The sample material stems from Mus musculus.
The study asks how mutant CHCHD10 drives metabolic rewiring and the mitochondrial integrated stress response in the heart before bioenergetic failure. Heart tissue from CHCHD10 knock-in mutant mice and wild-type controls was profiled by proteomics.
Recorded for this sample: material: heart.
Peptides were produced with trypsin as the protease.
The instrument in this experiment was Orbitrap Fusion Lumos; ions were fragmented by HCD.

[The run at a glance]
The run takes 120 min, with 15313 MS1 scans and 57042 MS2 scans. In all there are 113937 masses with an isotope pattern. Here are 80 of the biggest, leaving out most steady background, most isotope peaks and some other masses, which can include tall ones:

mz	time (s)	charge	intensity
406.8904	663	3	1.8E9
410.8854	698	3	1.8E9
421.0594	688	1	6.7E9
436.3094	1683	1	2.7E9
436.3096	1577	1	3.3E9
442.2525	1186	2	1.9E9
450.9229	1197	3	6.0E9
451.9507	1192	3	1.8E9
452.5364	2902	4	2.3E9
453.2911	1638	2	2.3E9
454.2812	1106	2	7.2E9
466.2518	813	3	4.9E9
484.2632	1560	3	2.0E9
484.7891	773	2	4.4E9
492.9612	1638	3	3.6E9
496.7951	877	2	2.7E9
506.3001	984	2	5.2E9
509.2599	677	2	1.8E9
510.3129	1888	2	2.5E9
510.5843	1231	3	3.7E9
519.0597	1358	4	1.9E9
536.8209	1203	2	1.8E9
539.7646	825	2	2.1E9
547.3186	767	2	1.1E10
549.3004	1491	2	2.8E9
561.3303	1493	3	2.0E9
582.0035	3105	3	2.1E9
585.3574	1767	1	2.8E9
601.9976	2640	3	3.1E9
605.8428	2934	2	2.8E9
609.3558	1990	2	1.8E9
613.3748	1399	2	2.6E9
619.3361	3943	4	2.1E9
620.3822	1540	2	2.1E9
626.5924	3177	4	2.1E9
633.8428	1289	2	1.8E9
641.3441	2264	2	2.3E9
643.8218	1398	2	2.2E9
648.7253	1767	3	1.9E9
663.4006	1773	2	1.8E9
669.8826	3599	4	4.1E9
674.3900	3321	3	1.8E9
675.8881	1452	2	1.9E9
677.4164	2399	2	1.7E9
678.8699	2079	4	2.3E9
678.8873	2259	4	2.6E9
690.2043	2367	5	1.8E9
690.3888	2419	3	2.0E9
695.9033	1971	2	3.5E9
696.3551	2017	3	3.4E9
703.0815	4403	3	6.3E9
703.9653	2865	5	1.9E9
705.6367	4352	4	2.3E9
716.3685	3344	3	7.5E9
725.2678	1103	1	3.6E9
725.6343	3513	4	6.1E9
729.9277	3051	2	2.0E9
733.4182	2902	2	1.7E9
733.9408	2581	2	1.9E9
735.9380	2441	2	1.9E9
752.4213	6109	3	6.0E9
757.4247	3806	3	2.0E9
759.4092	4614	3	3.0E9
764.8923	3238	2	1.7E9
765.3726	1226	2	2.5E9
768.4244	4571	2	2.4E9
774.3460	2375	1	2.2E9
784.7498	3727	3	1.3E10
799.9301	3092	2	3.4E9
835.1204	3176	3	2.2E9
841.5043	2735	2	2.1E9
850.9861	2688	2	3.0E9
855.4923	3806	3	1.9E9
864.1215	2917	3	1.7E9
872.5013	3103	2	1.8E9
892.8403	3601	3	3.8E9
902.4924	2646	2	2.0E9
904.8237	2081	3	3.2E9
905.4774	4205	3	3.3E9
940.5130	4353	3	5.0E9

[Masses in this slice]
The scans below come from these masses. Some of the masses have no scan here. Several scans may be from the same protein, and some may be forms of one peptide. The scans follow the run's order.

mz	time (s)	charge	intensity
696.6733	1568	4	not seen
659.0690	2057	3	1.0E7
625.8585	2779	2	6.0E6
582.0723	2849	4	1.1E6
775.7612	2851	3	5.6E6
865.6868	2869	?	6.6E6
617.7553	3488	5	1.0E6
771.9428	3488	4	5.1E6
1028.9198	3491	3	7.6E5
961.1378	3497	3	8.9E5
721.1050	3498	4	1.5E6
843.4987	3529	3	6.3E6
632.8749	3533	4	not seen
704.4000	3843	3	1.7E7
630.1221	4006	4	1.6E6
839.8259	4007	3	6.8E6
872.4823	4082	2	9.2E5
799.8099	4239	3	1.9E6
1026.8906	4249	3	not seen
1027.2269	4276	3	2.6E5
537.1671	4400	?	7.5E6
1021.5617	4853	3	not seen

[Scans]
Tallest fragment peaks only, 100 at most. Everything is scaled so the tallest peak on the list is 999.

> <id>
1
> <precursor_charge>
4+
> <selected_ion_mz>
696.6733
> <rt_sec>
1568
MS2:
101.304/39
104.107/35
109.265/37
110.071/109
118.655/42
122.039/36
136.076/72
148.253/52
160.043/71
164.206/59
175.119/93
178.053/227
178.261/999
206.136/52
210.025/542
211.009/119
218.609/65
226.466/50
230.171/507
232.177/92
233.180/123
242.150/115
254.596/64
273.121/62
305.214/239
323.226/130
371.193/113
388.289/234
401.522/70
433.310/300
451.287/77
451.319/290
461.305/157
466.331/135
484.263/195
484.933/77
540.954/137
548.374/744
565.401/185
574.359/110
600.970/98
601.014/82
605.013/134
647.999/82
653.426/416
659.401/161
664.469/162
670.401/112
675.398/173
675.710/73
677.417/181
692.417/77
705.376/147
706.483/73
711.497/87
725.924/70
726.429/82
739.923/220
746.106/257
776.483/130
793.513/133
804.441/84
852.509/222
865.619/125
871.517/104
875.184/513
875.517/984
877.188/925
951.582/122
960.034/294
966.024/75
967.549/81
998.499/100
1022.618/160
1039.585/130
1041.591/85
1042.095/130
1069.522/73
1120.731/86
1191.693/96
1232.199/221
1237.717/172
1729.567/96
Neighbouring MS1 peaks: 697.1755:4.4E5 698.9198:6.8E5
ID: K(tmtpro)K(tmtpro)PEEEEPK(tmtpro)VEPK(tmtpro)
Est. probability: 60%
Alternative assignments: (tmtpro)-KK(tmtpro)PEEEEPK(tmtpro)VEPK(tmtpro) (confidence 35%)
Positional isomers that this scan does not fully resolve.
Source protein: Titin (Ttn, A2ASS6)
Fragment matches (best match):
ion	m/z
y1	451.32
y2	548.37
y3	677.42
y4	776.48
y6^2	653.43
y11^2	960.03
b2	865.62
b2^2	433.31
b6^2	675.40
b7^2	739.92
b11^3	746.11
y3-H2O	659.40
precursor-NH3^4	692.42
whole tag	305.21

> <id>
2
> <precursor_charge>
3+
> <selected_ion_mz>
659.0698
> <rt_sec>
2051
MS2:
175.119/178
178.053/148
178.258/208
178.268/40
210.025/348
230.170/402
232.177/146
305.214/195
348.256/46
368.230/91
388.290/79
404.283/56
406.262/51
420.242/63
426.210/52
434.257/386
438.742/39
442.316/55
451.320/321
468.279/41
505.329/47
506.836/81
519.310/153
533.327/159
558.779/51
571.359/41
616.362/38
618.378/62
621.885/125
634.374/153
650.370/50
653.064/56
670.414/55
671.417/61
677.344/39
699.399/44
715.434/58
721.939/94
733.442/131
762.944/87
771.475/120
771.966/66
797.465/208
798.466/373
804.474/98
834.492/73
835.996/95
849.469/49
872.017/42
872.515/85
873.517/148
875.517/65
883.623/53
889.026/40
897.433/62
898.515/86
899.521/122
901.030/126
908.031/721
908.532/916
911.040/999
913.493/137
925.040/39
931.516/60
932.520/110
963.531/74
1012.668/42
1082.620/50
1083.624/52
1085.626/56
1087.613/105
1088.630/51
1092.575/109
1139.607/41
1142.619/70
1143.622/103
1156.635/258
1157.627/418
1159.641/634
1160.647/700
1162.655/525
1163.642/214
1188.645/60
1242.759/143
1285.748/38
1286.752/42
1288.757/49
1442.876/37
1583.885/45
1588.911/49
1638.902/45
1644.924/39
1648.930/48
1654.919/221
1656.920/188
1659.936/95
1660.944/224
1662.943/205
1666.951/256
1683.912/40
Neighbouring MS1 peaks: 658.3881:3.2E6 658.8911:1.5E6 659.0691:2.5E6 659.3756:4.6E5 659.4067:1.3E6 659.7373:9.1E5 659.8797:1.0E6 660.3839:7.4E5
ID: (tmtpro)-EVTVTEEK(tmtpro)K(tmtpro)
Est. probability: 99%
Source protein: Titin (Ttn, A2ASS6)
Fragment matches:
ion	m/z
y1	451.32
y2	883.62
y2^2	442.32
y3	1012.67
y3^2	506.84
y4^2	571.36
y5	1242.76
y5^2	621.89
y6^2	671.42
y7	1442.88
y7^2	721.94
y8^2	771.48
b1	434.26
b2	533.33
b3	634.37
b4	733.44
b5	834.49
b6	963.53
b7	1092.58
b8^2	762.94
b3-H2O	616.36
b4-H2O	715.43
a1	406.26
a2	505.33
precursor-H2O^3	653.06
whole tag	305.21

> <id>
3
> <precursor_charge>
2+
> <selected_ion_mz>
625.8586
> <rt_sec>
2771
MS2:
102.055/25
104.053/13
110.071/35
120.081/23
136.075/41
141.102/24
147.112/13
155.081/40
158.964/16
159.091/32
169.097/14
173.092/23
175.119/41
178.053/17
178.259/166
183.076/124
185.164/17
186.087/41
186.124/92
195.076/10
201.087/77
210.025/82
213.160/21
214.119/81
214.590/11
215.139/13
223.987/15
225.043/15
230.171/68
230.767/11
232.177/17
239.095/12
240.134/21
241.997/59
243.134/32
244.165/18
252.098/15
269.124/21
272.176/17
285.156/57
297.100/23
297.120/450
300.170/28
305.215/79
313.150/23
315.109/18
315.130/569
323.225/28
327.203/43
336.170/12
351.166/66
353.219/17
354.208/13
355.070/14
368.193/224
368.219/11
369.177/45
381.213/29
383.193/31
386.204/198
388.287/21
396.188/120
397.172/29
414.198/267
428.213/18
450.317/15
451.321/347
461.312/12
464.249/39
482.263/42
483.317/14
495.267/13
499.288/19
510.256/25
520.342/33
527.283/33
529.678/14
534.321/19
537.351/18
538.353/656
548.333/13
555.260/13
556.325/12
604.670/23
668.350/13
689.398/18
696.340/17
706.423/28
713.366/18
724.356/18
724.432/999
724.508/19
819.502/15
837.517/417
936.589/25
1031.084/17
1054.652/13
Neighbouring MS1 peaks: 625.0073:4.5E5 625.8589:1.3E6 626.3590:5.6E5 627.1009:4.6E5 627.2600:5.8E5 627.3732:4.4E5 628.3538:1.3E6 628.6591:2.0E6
ID: EANVIWSK(tmtpro)
Est. probability: 99%
Source protein: Titin (Ttn, A2ASS6)
Fragment matches:
ion	m/z
y1	451.32
y2	538.35
y3	724.43
y4	837.52
y5	936.59
b2	201.09
b3	315.13
b4	414.20
b5	527.28
b6	713.37
y2-H2O	520.34
y3-H2O	706.42
y4-H2O	819.50
b2-H2O	183.08
b3-H2O	297.12
b4-H2O	396.19
b4-NH3	397.17
b5-NH3	510.26
b6-NH3	696.34
a1	102.06
a2	173.09
a4	386.20
a5	499.29
int VI-CO	185.16
int AN	186.09
int NV-CO	186.12
int VI	213.16
int NV	214.12
int IW-CO	272.18
int ANV	285.16
int IW	300.17
int NVI	327.20
W immonium	159.09
whole tag	305.22

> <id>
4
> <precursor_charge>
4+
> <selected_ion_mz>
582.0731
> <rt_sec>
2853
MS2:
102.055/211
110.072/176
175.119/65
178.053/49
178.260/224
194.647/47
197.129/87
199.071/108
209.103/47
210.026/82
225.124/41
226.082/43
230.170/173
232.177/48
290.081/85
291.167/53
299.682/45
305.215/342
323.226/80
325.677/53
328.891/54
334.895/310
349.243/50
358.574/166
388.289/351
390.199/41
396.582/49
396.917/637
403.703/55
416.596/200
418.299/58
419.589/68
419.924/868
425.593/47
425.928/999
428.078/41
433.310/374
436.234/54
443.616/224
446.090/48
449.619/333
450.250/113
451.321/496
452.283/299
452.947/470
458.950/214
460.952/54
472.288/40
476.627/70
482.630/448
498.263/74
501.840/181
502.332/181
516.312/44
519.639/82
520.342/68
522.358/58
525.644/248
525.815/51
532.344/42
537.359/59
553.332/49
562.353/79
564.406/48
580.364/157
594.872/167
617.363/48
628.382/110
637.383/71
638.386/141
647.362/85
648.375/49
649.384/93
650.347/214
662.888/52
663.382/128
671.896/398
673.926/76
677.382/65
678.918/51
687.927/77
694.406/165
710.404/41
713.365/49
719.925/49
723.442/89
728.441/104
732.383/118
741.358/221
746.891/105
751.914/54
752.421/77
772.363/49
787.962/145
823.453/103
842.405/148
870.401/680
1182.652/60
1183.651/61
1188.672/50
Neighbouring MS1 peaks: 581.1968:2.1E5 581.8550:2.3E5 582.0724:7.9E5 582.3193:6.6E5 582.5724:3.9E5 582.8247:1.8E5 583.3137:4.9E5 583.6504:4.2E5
ID: (tmtpro)-FEC(cam)EISK(tmtpro)ENEK(tmtpro)
Est. probability: 99%
Source protein: Titin (Ttn, A2ASS6)
Fragment matches:
ion	m/z
y1	451.32
y2	580.36
y3	694.41
y4	823.45
y5^2	628.38
y6^2	671.90
y7^2	728.44
b1	452.28
b3	741.36
b4	870.40
b7^2	751.91
y1-H2O	433.31
y2-H2O	562.35
y3-NH3	677.38
y6-H2O^2	662.89
y6-NH3^2	663.38
y7-NH3^2	719.93
a2	553.33
a3	713.37
a4	842.41
int SK(tmtpro)E	649.38
E immonium	102.06
whole tag	305.22
b7^2 isotope	752.42

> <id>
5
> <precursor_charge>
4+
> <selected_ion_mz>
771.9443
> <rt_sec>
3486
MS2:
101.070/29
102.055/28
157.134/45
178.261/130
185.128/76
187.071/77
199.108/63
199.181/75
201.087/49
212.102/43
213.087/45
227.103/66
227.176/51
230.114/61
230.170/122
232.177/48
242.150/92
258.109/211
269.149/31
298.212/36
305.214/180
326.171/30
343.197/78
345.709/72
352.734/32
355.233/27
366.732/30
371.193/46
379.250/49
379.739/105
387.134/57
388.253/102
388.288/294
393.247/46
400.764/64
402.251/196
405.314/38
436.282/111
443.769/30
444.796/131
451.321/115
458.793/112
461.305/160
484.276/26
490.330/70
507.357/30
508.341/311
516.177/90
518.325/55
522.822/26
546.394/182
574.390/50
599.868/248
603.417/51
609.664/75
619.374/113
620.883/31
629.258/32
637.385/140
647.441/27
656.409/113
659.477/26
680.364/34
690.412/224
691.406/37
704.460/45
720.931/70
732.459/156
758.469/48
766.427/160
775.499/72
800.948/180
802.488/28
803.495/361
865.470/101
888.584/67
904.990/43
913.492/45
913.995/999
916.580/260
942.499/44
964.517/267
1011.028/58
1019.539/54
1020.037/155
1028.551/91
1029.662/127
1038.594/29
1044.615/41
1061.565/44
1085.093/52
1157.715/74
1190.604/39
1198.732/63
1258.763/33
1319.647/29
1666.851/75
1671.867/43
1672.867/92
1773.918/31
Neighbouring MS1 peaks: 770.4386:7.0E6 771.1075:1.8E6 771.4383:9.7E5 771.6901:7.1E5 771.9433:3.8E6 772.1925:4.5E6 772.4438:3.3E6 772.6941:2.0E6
ID: LK(tmtpro)GEALLQTPEC(cam)EIK(tmtpro)EEGK(tmtpro)
Est. probability: 99%
Source protein: Titin (Ttn, A2ASS6)
Fragment matches:
ion	m/z
y1	451.32
y2	508.34
y3	637.39
y4	766.43
y5	1198.73
y5^2	599.87
y6^2	656.41
y7^2	720.93
y8^2	800.95
y9^2	865.47
y10^2	914.00
y10^3	609.66
y11^2	964.52
y12^2	1028.55
y13^2	1085.09
b2	546.39
b3	603.42
b4	732.46
b4^2	366.73
b5	803.50
b5^2	402.25
b6	916.58
b6^2	458.79
b7	1029.66
b8	1157.72
b9	1258.76
y2-H2O	490.33
y3-H2O	619.37
y10-H2O^2	904.99
y12-H2O^2	1019.54
y12-NH3^2	1020.04
b5-H2O^2	393.25
b9-H2O^2	620.88
a4	704.46
a5	775.50
a6	888.58
int AL-CO	157.13
int AL	185.13
int GE	187.07
int TP	199.11
int LL-CO	199.18
int EA	201.09
int QT-H2O	212.10
int PE	227.10
int LL	227.18
int QT	230.11
int LQ	242.15
int GEA	258.11
int ALL	298.21
int LQT	343.20
int LLQ	355.23
int GEAL	371.19
int PEC(cam)	387.13
int PEC(cam)E	516.18
int PEC(cam)EI	629.26
int K(tmtpro)GEA	690.41
int PEC(cam)EIK(tmtpro)	1061.57
Q immonium	101.07
E immonium	102.06
whole tag	305.21

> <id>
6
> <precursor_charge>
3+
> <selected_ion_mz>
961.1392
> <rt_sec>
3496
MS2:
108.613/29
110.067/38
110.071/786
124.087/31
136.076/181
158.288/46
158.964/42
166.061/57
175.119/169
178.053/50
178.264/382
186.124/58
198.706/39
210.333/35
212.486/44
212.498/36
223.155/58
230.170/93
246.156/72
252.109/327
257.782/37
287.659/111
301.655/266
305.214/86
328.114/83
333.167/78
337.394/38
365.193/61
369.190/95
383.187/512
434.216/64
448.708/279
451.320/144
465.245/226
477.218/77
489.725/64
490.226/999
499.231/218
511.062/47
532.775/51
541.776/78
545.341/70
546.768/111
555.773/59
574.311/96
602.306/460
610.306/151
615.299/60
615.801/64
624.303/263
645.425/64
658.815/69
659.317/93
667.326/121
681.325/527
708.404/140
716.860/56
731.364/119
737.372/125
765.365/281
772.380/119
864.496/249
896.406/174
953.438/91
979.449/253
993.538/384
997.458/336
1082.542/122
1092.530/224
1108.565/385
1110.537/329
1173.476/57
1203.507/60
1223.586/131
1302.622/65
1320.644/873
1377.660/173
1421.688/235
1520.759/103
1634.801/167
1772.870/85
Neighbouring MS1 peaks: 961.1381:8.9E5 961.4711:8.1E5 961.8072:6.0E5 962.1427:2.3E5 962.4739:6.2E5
ID: (tmtpro)-C(cam)HYMTIHNVTPDDEGVYSVIAR
Est. probability: 99%
Source protein: Titin (Ttn, A2ASS6)
Fragment matches:
ion	m/z
y1	175.12
y2	246.16
y5	545.34
y6	708.40
y8	864.50
y9	993.54
y10	1108.57
y11	1223.59
y12	1320.64
y13	1421.69
y14	1520.76
y15	1634.80
b1	465.25
b2	602.31
b2^2	301.66
b3	765.37
b3^2	383.19
b4	896.41
b4^2	448.71
b5	997.46
b5^2	499.23
b6	1110.54
b6^2	555.77
b7^2	624.30
b8^2	681.33
y12-H2O	1302.62
b5-H2O	979.45
b5-H2O^2	490.23
b6-H2O	1092.53
b6-H2O^2	546.77
b7-H2O^2	615.30
b10-H2O^2	772.38
a2	574.31
a3	737.37
a6	1082.54
int HN	252.11
int PDD	328.11
int IHN	365.19
H immonium	110.07
Y immonium	136.08
whole tag	305.21
b7-H2O^2 isotope	615.80

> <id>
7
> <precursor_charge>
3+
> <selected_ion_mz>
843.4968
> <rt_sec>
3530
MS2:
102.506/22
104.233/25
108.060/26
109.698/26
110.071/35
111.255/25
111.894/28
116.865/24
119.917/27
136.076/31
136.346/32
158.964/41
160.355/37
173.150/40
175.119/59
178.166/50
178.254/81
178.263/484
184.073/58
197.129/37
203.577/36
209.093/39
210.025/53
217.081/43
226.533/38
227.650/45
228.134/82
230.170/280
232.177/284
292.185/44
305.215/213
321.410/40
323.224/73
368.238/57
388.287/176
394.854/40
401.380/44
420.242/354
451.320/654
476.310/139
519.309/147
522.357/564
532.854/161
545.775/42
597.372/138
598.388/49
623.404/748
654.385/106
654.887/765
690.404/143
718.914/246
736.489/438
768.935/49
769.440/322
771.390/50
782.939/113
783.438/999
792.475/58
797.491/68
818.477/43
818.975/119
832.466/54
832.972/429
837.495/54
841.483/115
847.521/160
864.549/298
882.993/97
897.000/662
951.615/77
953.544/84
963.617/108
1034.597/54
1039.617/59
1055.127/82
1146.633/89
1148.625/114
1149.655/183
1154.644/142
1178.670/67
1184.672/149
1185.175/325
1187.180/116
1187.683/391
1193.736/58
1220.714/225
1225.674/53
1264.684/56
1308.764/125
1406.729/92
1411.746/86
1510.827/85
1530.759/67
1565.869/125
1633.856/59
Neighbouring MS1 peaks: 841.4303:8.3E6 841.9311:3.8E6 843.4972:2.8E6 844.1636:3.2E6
ID: (tmtpro)-DVK(tmtpro)LEDAGEVQLTAK(tmtpro)
Est. probability: 99%
Source protein: Titin (Ttn, A2ASS6)
Fragment matches:
ion	m/z
y1	451.32
y2	522.36
y3	623.40
y4	736.49
y5	864.55
y6	963.62
y9	1220.71
y14^2	1055.13
b1	420.24
b2	519.31
b3	951.62
b3^2	476.31
b4^2	532.85
b5	1193.74
b5^2	597.37
b6	1308.76
b6^2	654.89
b7^2	690.40
b8^2	718.91
b9	1565.87
b9^2	783.44
b10^2	832.97
b11^2	897.00
b12^2	953.54
y5-NH3	847.52
precursor-H2O^3	837.50
int VQ	228.13
whole tag	305.22

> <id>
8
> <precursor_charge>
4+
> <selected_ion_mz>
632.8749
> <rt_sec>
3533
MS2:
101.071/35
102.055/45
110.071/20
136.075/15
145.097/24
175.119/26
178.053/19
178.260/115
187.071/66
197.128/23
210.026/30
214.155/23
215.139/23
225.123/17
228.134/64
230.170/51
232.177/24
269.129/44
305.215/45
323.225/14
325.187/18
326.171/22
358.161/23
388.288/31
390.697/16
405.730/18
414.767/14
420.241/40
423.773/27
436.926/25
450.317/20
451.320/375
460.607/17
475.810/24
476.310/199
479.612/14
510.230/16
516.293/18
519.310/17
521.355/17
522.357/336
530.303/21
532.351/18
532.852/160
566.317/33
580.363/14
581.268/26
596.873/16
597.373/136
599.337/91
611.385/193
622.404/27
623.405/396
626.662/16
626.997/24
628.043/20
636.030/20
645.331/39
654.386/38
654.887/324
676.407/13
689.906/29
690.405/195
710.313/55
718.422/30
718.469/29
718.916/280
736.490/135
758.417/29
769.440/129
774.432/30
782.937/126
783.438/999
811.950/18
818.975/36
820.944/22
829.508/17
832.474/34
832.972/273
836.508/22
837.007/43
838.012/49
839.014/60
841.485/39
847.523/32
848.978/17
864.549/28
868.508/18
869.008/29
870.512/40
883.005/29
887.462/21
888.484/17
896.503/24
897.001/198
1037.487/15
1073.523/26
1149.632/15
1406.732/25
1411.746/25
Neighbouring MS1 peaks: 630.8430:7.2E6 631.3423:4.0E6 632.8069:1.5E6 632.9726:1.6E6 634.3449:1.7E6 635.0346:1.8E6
The same neutral mass as scan 7, in a different charge state and at about the same time. Shared peaks include scan 7's b9^2, b10^2, b11^2, y1, y2, y3, y4 and y5.
ID: (tmtpro)-DVK(tmtpro)LEDAGEVQLTAK(tmtpro)
Est. probability: 99%
Source protein: Titin (Ttn, A2ASS6)
Fragment matches:
ion	m/z
y1	451.32
y2	522.36
y3	623.41
y4	736.49
y5	864.55
b1	420.24
b2	519.31
b3^2	476.31
b4^2	532.85
b5^2	597.37
b6^2	654.89
b7^2	690.41
b8^2	718.92
b9^2	783.44
b10^2	832.97
b11^2	897.00
y5-NH3	847.52
y5-H2O^2	423.77
b9-H2O^2	774.43
b11-NH3^2	888.48
int DA	187.07
int LT-H2O	197.13
int LT	215.14
int VQ	228.13
int LED	358.16
Q immonium	101.07
E immonium	102.06
whole tag	305.22

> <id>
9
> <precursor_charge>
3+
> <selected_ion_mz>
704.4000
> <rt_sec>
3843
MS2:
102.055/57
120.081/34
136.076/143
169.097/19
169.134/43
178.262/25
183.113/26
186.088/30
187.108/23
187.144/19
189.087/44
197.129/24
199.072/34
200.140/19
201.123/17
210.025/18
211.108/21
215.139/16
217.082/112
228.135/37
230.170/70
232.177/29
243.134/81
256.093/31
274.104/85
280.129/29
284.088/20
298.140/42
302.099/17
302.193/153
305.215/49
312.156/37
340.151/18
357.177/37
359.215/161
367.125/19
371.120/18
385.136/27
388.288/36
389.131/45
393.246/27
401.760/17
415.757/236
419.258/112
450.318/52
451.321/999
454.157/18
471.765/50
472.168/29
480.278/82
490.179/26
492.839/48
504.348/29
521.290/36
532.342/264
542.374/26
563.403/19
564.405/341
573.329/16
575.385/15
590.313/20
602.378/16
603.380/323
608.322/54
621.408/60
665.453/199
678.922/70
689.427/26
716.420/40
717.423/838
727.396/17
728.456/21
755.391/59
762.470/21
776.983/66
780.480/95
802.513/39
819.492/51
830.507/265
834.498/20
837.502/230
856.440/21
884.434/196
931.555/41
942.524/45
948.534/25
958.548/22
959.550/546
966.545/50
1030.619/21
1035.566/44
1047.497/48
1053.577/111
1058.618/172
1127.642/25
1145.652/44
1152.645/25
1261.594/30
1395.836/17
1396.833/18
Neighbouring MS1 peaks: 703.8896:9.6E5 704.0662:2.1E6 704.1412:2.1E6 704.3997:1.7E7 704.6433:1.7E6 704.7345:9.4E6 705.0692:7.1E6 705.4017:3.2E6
ID: (tmtpro)-NLANLEVSEGDTIK(tmtpro)
Est. probability: 99%
Source protein: Titin (Ttn, A2ASS6)
Fragment matches:
ion	m/z
y1	451.32
y2	564.41
y3	665.45
y4	780.48
y5	837.50
y6	966.55
y7	1053.58
y8	1152.65
b1	419.26
b2	532.34
b3	603.38
b4	717.42
b5	830.51
b6	959.55
b7	1058.62
b8	1145.65
y4-H2O	762.47
y5-H2O	819.49
y6-H2O	948.53
y7-H2O	1035.57
b6-NH3	942.52
b8-H2O	1127.64
a2	504.35
a3	575.39
a4	689.43
a5	802.51
a6	931.56
a7	1030.62
int VS-H2O	169.10
int AN	186.09
int VS	187.11
int TI-CO	187.14
int SE-CO	189.09
int TI-H2O	197.13
int SE-H2O	199.07
int NL-CO	200.14
int TI	215.14
int SE	217.08
int NL	228.14
int LE	243.13
int SEG-H2O	256.09
int SEG	274.10
int EGD-H2O	284.09
int EGD	302.10
int NLE	357.18
int SEGD	389.13
E immonium	102.06
whole tag	305.22
Likely co-fragmented peptide: (tmtpro)-TDSFEYVDPVDGTVTK(tmtpro)K(tmtpro), charge 4, m/z 704.14; its peaks: b2 521.29, b3 608.32, b4 755.39, b5 884.43, b6 1047.50, b8 1261.59

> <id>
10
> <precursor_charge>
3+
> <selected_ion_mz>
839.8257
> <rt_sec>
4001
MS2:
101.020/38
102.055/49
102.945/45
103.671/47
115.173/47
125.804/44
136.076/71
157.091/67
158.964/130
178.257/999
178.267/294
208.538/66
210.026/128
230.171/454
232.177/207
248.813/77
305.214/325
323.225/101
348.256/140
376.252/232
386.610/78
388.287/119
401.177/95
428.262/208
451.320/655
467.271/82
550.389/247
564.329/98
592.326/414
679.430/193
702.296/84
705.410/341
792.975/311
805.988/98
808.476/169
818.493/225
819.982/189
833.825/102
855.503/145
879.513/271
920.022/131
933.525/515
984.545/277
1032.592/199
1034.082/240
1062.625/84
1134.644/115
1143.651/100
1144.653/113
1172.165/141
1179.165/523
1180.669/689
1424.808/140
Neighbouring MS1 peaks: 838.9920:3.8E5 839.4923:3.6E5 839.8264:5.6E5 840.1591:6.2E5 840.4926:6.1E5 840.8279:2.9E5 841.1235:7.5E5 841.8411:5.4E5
ID: (tmtpro)-ASEIIDVSSK(tmtpro)AEEVK(tmtpro)
Est. probability: 99%
Source protein: Titin (Ttn, A2ASS6)
Fragment matches:
ion	m/z
y1	451.32
y2	550.39
y3	679.43
y4	808.48
y5	879.51
y9^2	792.98
b1	376.25
b3	592.33
b4	705.41
b5	818.49
b6	933.53
b7	1032.59
b10^2	819.98
b11^2	855.50
b12^2	920.02
b13^2	984.55
b14^2	1034.08
a1	348.26
a3	564.33
precursor-H2O^3	833.83
E immonium	102.06
whole tag	305.21

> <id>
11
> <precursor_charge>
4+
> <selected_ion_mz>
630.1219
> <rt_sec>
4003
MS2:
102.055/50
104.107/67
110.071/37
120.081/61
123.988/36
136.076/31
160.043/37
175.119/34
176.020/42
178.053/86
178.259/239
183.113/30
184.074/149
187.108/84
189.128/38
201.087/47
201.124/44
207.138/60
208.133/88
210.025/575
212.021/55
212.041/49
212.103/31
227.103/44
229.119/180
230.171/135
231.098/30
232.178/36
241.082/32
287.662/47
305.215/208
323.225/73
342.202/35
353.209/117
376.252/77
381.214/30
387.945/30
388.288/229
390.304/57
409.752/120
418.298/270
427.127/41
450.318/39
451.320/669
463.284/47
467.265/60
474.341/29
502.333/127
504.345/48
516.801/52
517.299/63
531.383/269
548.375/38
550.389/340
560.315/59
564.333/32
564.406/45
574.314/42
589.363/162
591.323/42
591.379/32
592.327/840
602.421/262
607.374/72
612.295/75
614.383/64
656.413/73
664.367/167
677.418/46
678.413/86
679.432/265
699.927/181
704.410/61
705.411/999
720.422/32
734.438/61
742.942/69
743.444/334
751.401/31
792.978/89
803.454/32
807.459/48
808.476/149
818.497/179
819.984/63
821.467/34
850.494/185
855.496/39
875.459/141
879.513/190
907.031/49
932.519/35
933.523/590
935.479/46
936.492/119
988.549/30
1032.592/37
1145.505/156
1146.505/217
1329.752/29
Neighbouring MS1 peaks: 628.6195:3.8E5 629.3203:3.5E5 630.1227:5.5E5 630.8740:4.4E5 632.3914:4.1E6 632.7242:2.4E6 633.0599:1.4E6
The same neutral mass as scan 10, at another charge and at about the same time. The peaks in common include scan 10's b10^2, b11^2, y1, y2, y3, y4, y5 and y9^2.
ID: (tmtpro)-ASEIIDVSSK(tmtpro)AEEVK(tmtpro)
Est. probability: 99%
Source protein: Titin (Ttn, A2ASS6)
Fragment matches:
ion	m/z
y1	451.32
y2	550.39
y3	679.43
y4	808.48
y5	879.51
y6^2	656.41
y7^2	699.93
y8^2	743.44
y9^2	792.98
y10^2	850.49
y11^2	907.03
b1	376.25
b2	463.28
b3	592.33
b4	705.41
b5	818.50
b6	933.52
b7	1032.59
b10^2	819.98
b11^2	855.50
y8-H2O^2	734.44
b3-H2O	574.31
a3	564.33
a4	677.42
int VS	187.11
int AE	201.09
int ID-CO	201.12
int ID	229.12
int IID	342.20
int K(tmtpro)A	504.35
int SSK(tmtpro)-H2O	589.36
int SK(tmtpro)A	591.38
int SSK(tmtpro)	607.37
int SSK(tmtpro)A	678.41
int SK(tmtpro)AE	720.42
E immonium	102.06
whole tag	305.22

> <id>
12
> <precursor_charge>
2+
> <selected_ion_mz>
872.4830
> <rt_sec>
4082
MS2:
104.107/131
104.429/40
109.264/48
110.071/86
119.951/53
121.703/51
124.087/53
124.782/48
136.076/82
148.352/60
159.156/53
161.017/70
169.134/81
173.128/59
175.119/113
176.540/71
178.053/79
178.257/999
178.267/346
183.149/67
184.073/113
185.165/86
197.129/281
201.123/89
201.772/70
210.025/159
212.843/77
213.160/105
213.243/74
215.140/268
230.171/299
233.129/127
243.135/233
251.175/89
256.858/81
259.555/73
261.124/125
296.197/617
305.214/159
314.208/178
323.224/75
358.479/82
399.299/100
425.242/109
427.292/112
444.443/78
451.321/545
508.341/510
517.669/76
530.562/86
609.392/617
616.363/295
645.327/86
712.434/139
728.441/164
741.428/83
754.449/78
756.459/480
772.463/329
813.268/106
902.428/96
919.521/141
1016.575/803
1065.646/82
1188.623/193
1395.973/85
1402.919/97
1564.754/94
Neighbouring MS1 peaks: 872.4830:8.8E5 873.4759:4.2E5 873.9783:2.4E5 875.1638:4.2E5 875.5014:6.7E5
ID: LTVLEGDPYFTGK(tmtpro)
Est. probability: 99%
Source protein: Titin (Ttn, A2ASS6)
Fragment matches:
ion	m/z
y1	451.32
y2	508.34
y3	609.39
y4	756.46
y5	919.52
y6	1016.58
y8	1188.62
b2	215.14
b3	314.21
b4	427.29
b2-H2O	197.13
b3-H2O	296.20
a4	399.30
int TV-CO	173.13
int VL-CO	185.17
int TV	201.12
int VL	213.16
int PY-CO	233.13
int LE	243.14
int PY	261.12
Y immonium	136.08
whole tag	305.21

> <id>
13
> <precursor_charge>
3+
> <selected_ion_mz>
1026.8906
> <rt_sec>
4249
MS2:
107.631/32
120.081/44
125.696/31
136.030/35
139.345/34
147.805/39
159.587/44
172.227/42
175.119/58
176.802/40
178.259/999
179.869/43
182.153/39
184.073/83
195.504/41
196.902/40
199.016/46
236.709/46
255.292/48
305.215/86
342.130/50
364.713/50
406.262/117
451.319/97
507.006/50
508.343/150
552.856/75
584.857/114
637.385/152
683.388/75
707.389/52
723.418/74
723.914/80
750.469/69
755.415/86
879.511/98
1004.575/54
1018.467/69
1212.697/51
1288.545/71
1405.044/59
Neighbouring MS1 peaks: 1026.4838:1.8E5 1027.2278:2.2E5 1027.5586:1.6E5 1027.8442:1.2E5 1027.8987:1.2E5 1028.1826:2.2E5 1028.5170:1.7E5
ID: (tmtpro)-VK(tmtpro)NAM(ox)PEDIDEYAVEIEGK(tmtpro)
Est. probability: 90%
Source protein: Titin (Ttn, A2ASS6)
Fragment matches:
ion	m/z
y1	451.32
y2	508.34
y3	637.39
y4	750.47
y5	879.51
b5^2	584.86
b8^2	755.42
int PED	342.13
whole tag	305.22

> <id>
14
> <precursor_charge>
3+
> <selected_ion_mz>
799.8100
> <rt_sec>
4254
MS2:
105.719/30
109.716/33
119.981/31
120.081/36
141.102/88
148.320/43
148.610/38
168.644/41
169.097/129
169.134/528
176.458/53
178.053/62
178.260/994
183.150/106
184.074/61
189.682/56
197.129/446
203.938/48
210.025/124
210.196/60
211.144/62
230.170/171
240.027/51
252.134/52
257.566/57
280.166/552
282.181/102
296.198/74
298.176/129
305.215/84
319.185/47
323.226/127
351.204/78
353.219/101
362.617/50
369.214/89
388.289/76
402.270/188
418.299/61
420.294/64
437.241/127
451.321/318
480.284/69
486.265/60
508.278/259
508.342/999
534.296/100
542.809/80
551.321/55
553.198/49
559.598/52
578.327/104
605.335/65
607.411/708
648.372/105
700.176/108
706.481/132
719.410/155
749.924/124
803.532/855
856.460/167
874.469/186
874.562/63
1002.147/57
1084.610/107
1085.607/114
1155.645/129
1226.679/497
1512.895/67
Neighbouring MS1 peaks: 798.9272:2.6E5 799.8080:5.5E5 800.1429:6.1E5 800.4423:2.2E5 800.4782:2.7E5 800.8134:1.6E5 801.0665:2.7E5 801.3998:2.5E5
ID: APPIEPAPTPIAAPVTAPVVGK(tmtpro)
Est. probability: 98%
Source protein: Titin (Ttn, A2ASS6)
Fragment matches:
ion	m/z
y1	451.32
y2	508.34
y3	607.41
y4	706.48
y5	803.53
y5^2	402.27
b2	169.10
b5	508.28
b6	605.34
b9	874.47
b11	1084.61
b12	1155.65
b13	1226.68
b9-H2O	856.46
a2	141.10
a5	480.28
int PV-CO	169.13
int PI-CO	183.15
int PV	197.13
int PI	211.14
int PVT-H2O	280.17
int PIA	282.18
int PVV	296.20
int PVT	298.18
int PIAA	353.22
int APVT	369.21
int PPIE	437.24
int PPIEP	534.30
int PTPIAA	551.32
whole tag	305.22
b11 isotope	1085.61

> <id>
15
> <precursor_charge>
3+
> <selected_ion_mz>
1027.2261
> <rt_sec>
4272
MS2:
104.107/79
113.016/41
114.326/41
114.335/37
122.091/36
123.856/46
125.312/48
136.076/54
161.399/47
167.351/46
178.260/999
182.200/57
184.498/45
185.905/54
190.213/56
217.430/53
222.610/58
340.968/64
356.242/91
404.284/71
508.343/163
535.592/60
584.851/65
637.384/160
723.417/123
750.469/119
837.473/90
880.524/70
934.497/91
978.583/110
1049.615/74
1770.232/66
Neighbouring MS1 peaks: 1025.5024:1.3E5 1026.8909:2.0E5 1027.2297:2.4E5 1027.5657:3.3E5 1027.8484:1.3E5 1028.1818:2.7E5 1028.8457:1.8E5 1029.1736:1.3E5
ID: (tmtpro)-VK(tmtpro)NAM(ox)PEDIDEYAVEIEGK(tmtpro) picked at isotope +1
Est. probability: 90%
Source protein: Titin (Ttn, A2ASS6)
Fragment matches:
ion	m/z
y2	508.34
y3	637.38
y4	750.47
y6	978.58
y7	1049.62
b1	404.28
b5^2	584.85
Y immonium	136.08

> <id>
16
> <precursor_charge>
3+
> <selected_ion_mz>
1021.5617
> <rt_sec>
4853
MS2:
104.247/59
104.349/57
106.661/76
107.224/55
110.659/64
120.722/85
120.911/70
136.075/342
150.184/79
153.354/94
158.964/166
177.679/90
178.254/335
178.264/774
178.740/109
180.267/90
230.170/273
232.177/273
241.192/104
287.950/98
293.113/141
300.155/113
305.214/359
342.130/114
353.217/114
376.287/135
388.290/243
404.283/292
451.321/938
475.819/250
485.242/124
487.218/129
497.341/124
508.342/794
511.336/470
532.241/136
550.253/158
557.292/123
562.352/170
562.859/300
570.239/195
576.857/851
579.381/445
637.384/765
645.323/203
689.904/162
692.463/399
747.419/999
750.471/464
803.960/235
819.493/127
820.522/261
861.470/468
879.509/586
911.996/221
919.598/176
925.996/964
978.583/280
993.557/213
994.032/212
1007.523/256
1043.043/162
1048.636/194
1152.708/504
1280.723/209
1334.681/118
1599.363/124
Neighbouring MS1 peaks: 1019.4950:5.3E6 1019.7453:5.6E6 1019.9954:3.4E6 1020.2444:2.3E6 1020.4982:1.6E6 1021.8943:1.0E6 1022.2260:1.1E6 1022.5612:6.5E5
Relative to scan 13, this peptide measures about 15.99 Da lighter. The peaks in common include scan 13's y1, y2, y3, y4 and y5. Moved by the same mass, divided by the ion's charge: that scan's b5^2 to 576.86, b8^2 to 747.42.
ID: (tmtpro)-VK(tmtpro)NAMPEDIDEYAVEIEGK(tmtpro)
Est. probability: 99%
Source protein: Titin (Ttn, A2ASS6)
Fragment matches:
ion	m/z
y1	451.32
y2	508.34
y3	637.38
y4	750.47
y5	879.51
y6	978.58
b1	404.28
b3^2	475.82
b4^2	511.34
b5	1152.71
b5^2	576.86
b7^2	689.90
b8^2	747.42
b9^2	803.96
b10^2	861.47
b11^2	926.00
b12^2	1007.52
b13^2	1043.04
a1	376.29
int EY	293.11
int AVE	300.16
int PED	342.13
int PEDID	570.24
Y immonium	136.08
whole tag	305.21

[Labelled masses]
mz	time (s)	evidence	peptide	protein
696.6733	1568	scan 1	K(tmtpro)K(tmtpro)PEEEEPK(tmtpro)VEPK(tmtpro) (site uncertain)	Ttn
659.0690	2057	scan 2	(tmtpro)-EVTVTEEK(tmtpro)K(tmtpro)	Ttn
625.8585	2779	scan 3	EANVIWSK(tmtpro)	Ttn
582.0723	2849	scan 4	(tmtpro)-FEC(cam)EISK(tmtpro)ENEK(tmtpro)	Ttn
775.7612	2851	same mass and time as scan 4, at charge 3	(tmtpro)-FEC(cam)EISK(tmtpro)ENEK(tmtpro)	Ttn
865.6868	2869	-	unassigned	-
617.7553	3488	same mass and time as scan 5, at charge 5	LK(tmtpro)GEALLQTPEC(cam)EIK(tmtpro)EEGK(tmtpro)	Ttn
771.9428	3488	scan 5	LK(tmtpro)GEALLQTPEC(cam)EIK(tmtpro)EEGK(tmtpro)	Ttn
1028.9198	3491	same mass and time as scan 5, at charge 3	LK(tmtpro)GEALLQTPEC(cam)EIK(tmtpro)EEGK(tmtpro)	Ttn
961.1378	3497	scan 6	(tmtpro)-C(cam)HYMTIHNVTPDDEGVYSVIAR	Ttn
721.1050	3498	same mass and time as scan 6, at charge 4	(tmtpro)-C(cam)HYMTIHNVTPDDEGVYSVIAR	Ttn
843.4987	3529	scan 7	(tmtpro)-DVK(tmtpro)LEDAGEVQLTAK(tmtpro)	Ttn
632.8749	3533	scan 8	(tmtpro)-DVK(tmtpro)LEDAGEVQLTAK(tmtpro)	Ttn
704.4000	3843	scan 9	(tmtpro)-NLANLEVSEGDTIK(tmtpro)	Ttn
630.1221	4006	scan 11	(tmtpro)-ASEIIDVSSK(tmtpro)AEEVK(tmtpro)	Ttn
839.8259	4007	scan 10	(tmtpro)-ASEIIDVSSK(tmtpro)AEEVK(tmtpro)	Ttn
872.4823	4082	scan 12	LTVLEGDPYFTGK(tmtpro)	Ttn
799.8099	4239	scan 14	APPIEPAPTPIAAPVTAPVVGK(tmtpro)	Ttn
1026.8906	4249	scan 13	(tmtpro)-VK(tmtpro)NAM(ox)PEDIDEYAVEIEGK(tmtpro)	Ttn
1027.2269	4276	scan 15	(tmtpro)-VK(tmtpro)NAM(ox)PEDIDEYAVEIEGK(tmtpro) picked at isotope +1	Ttn
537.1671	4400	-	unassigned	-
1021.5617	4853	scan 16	(tmtpro)-VK(tmtpro)NAMPEDIDEYAVEIEGK(tmtpro)	Ttn

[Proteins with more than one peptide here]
- Scans 1, 2, 3, 4, 5, 6, 7, 8, 9, 10, 11, 12, 13, 14, 15 and 16: 12 peptides of Titin (Ttn, A2ASS6). These scans cover residues 9775-9796, 9912-9926, 10592-10600, 12746-12758, 12824-12845, 13155-13173, 13301-13308, 13800-13812, 13930-13948, 14045-14059, 14182-14192 and 14257-14270 of its 35213 residues.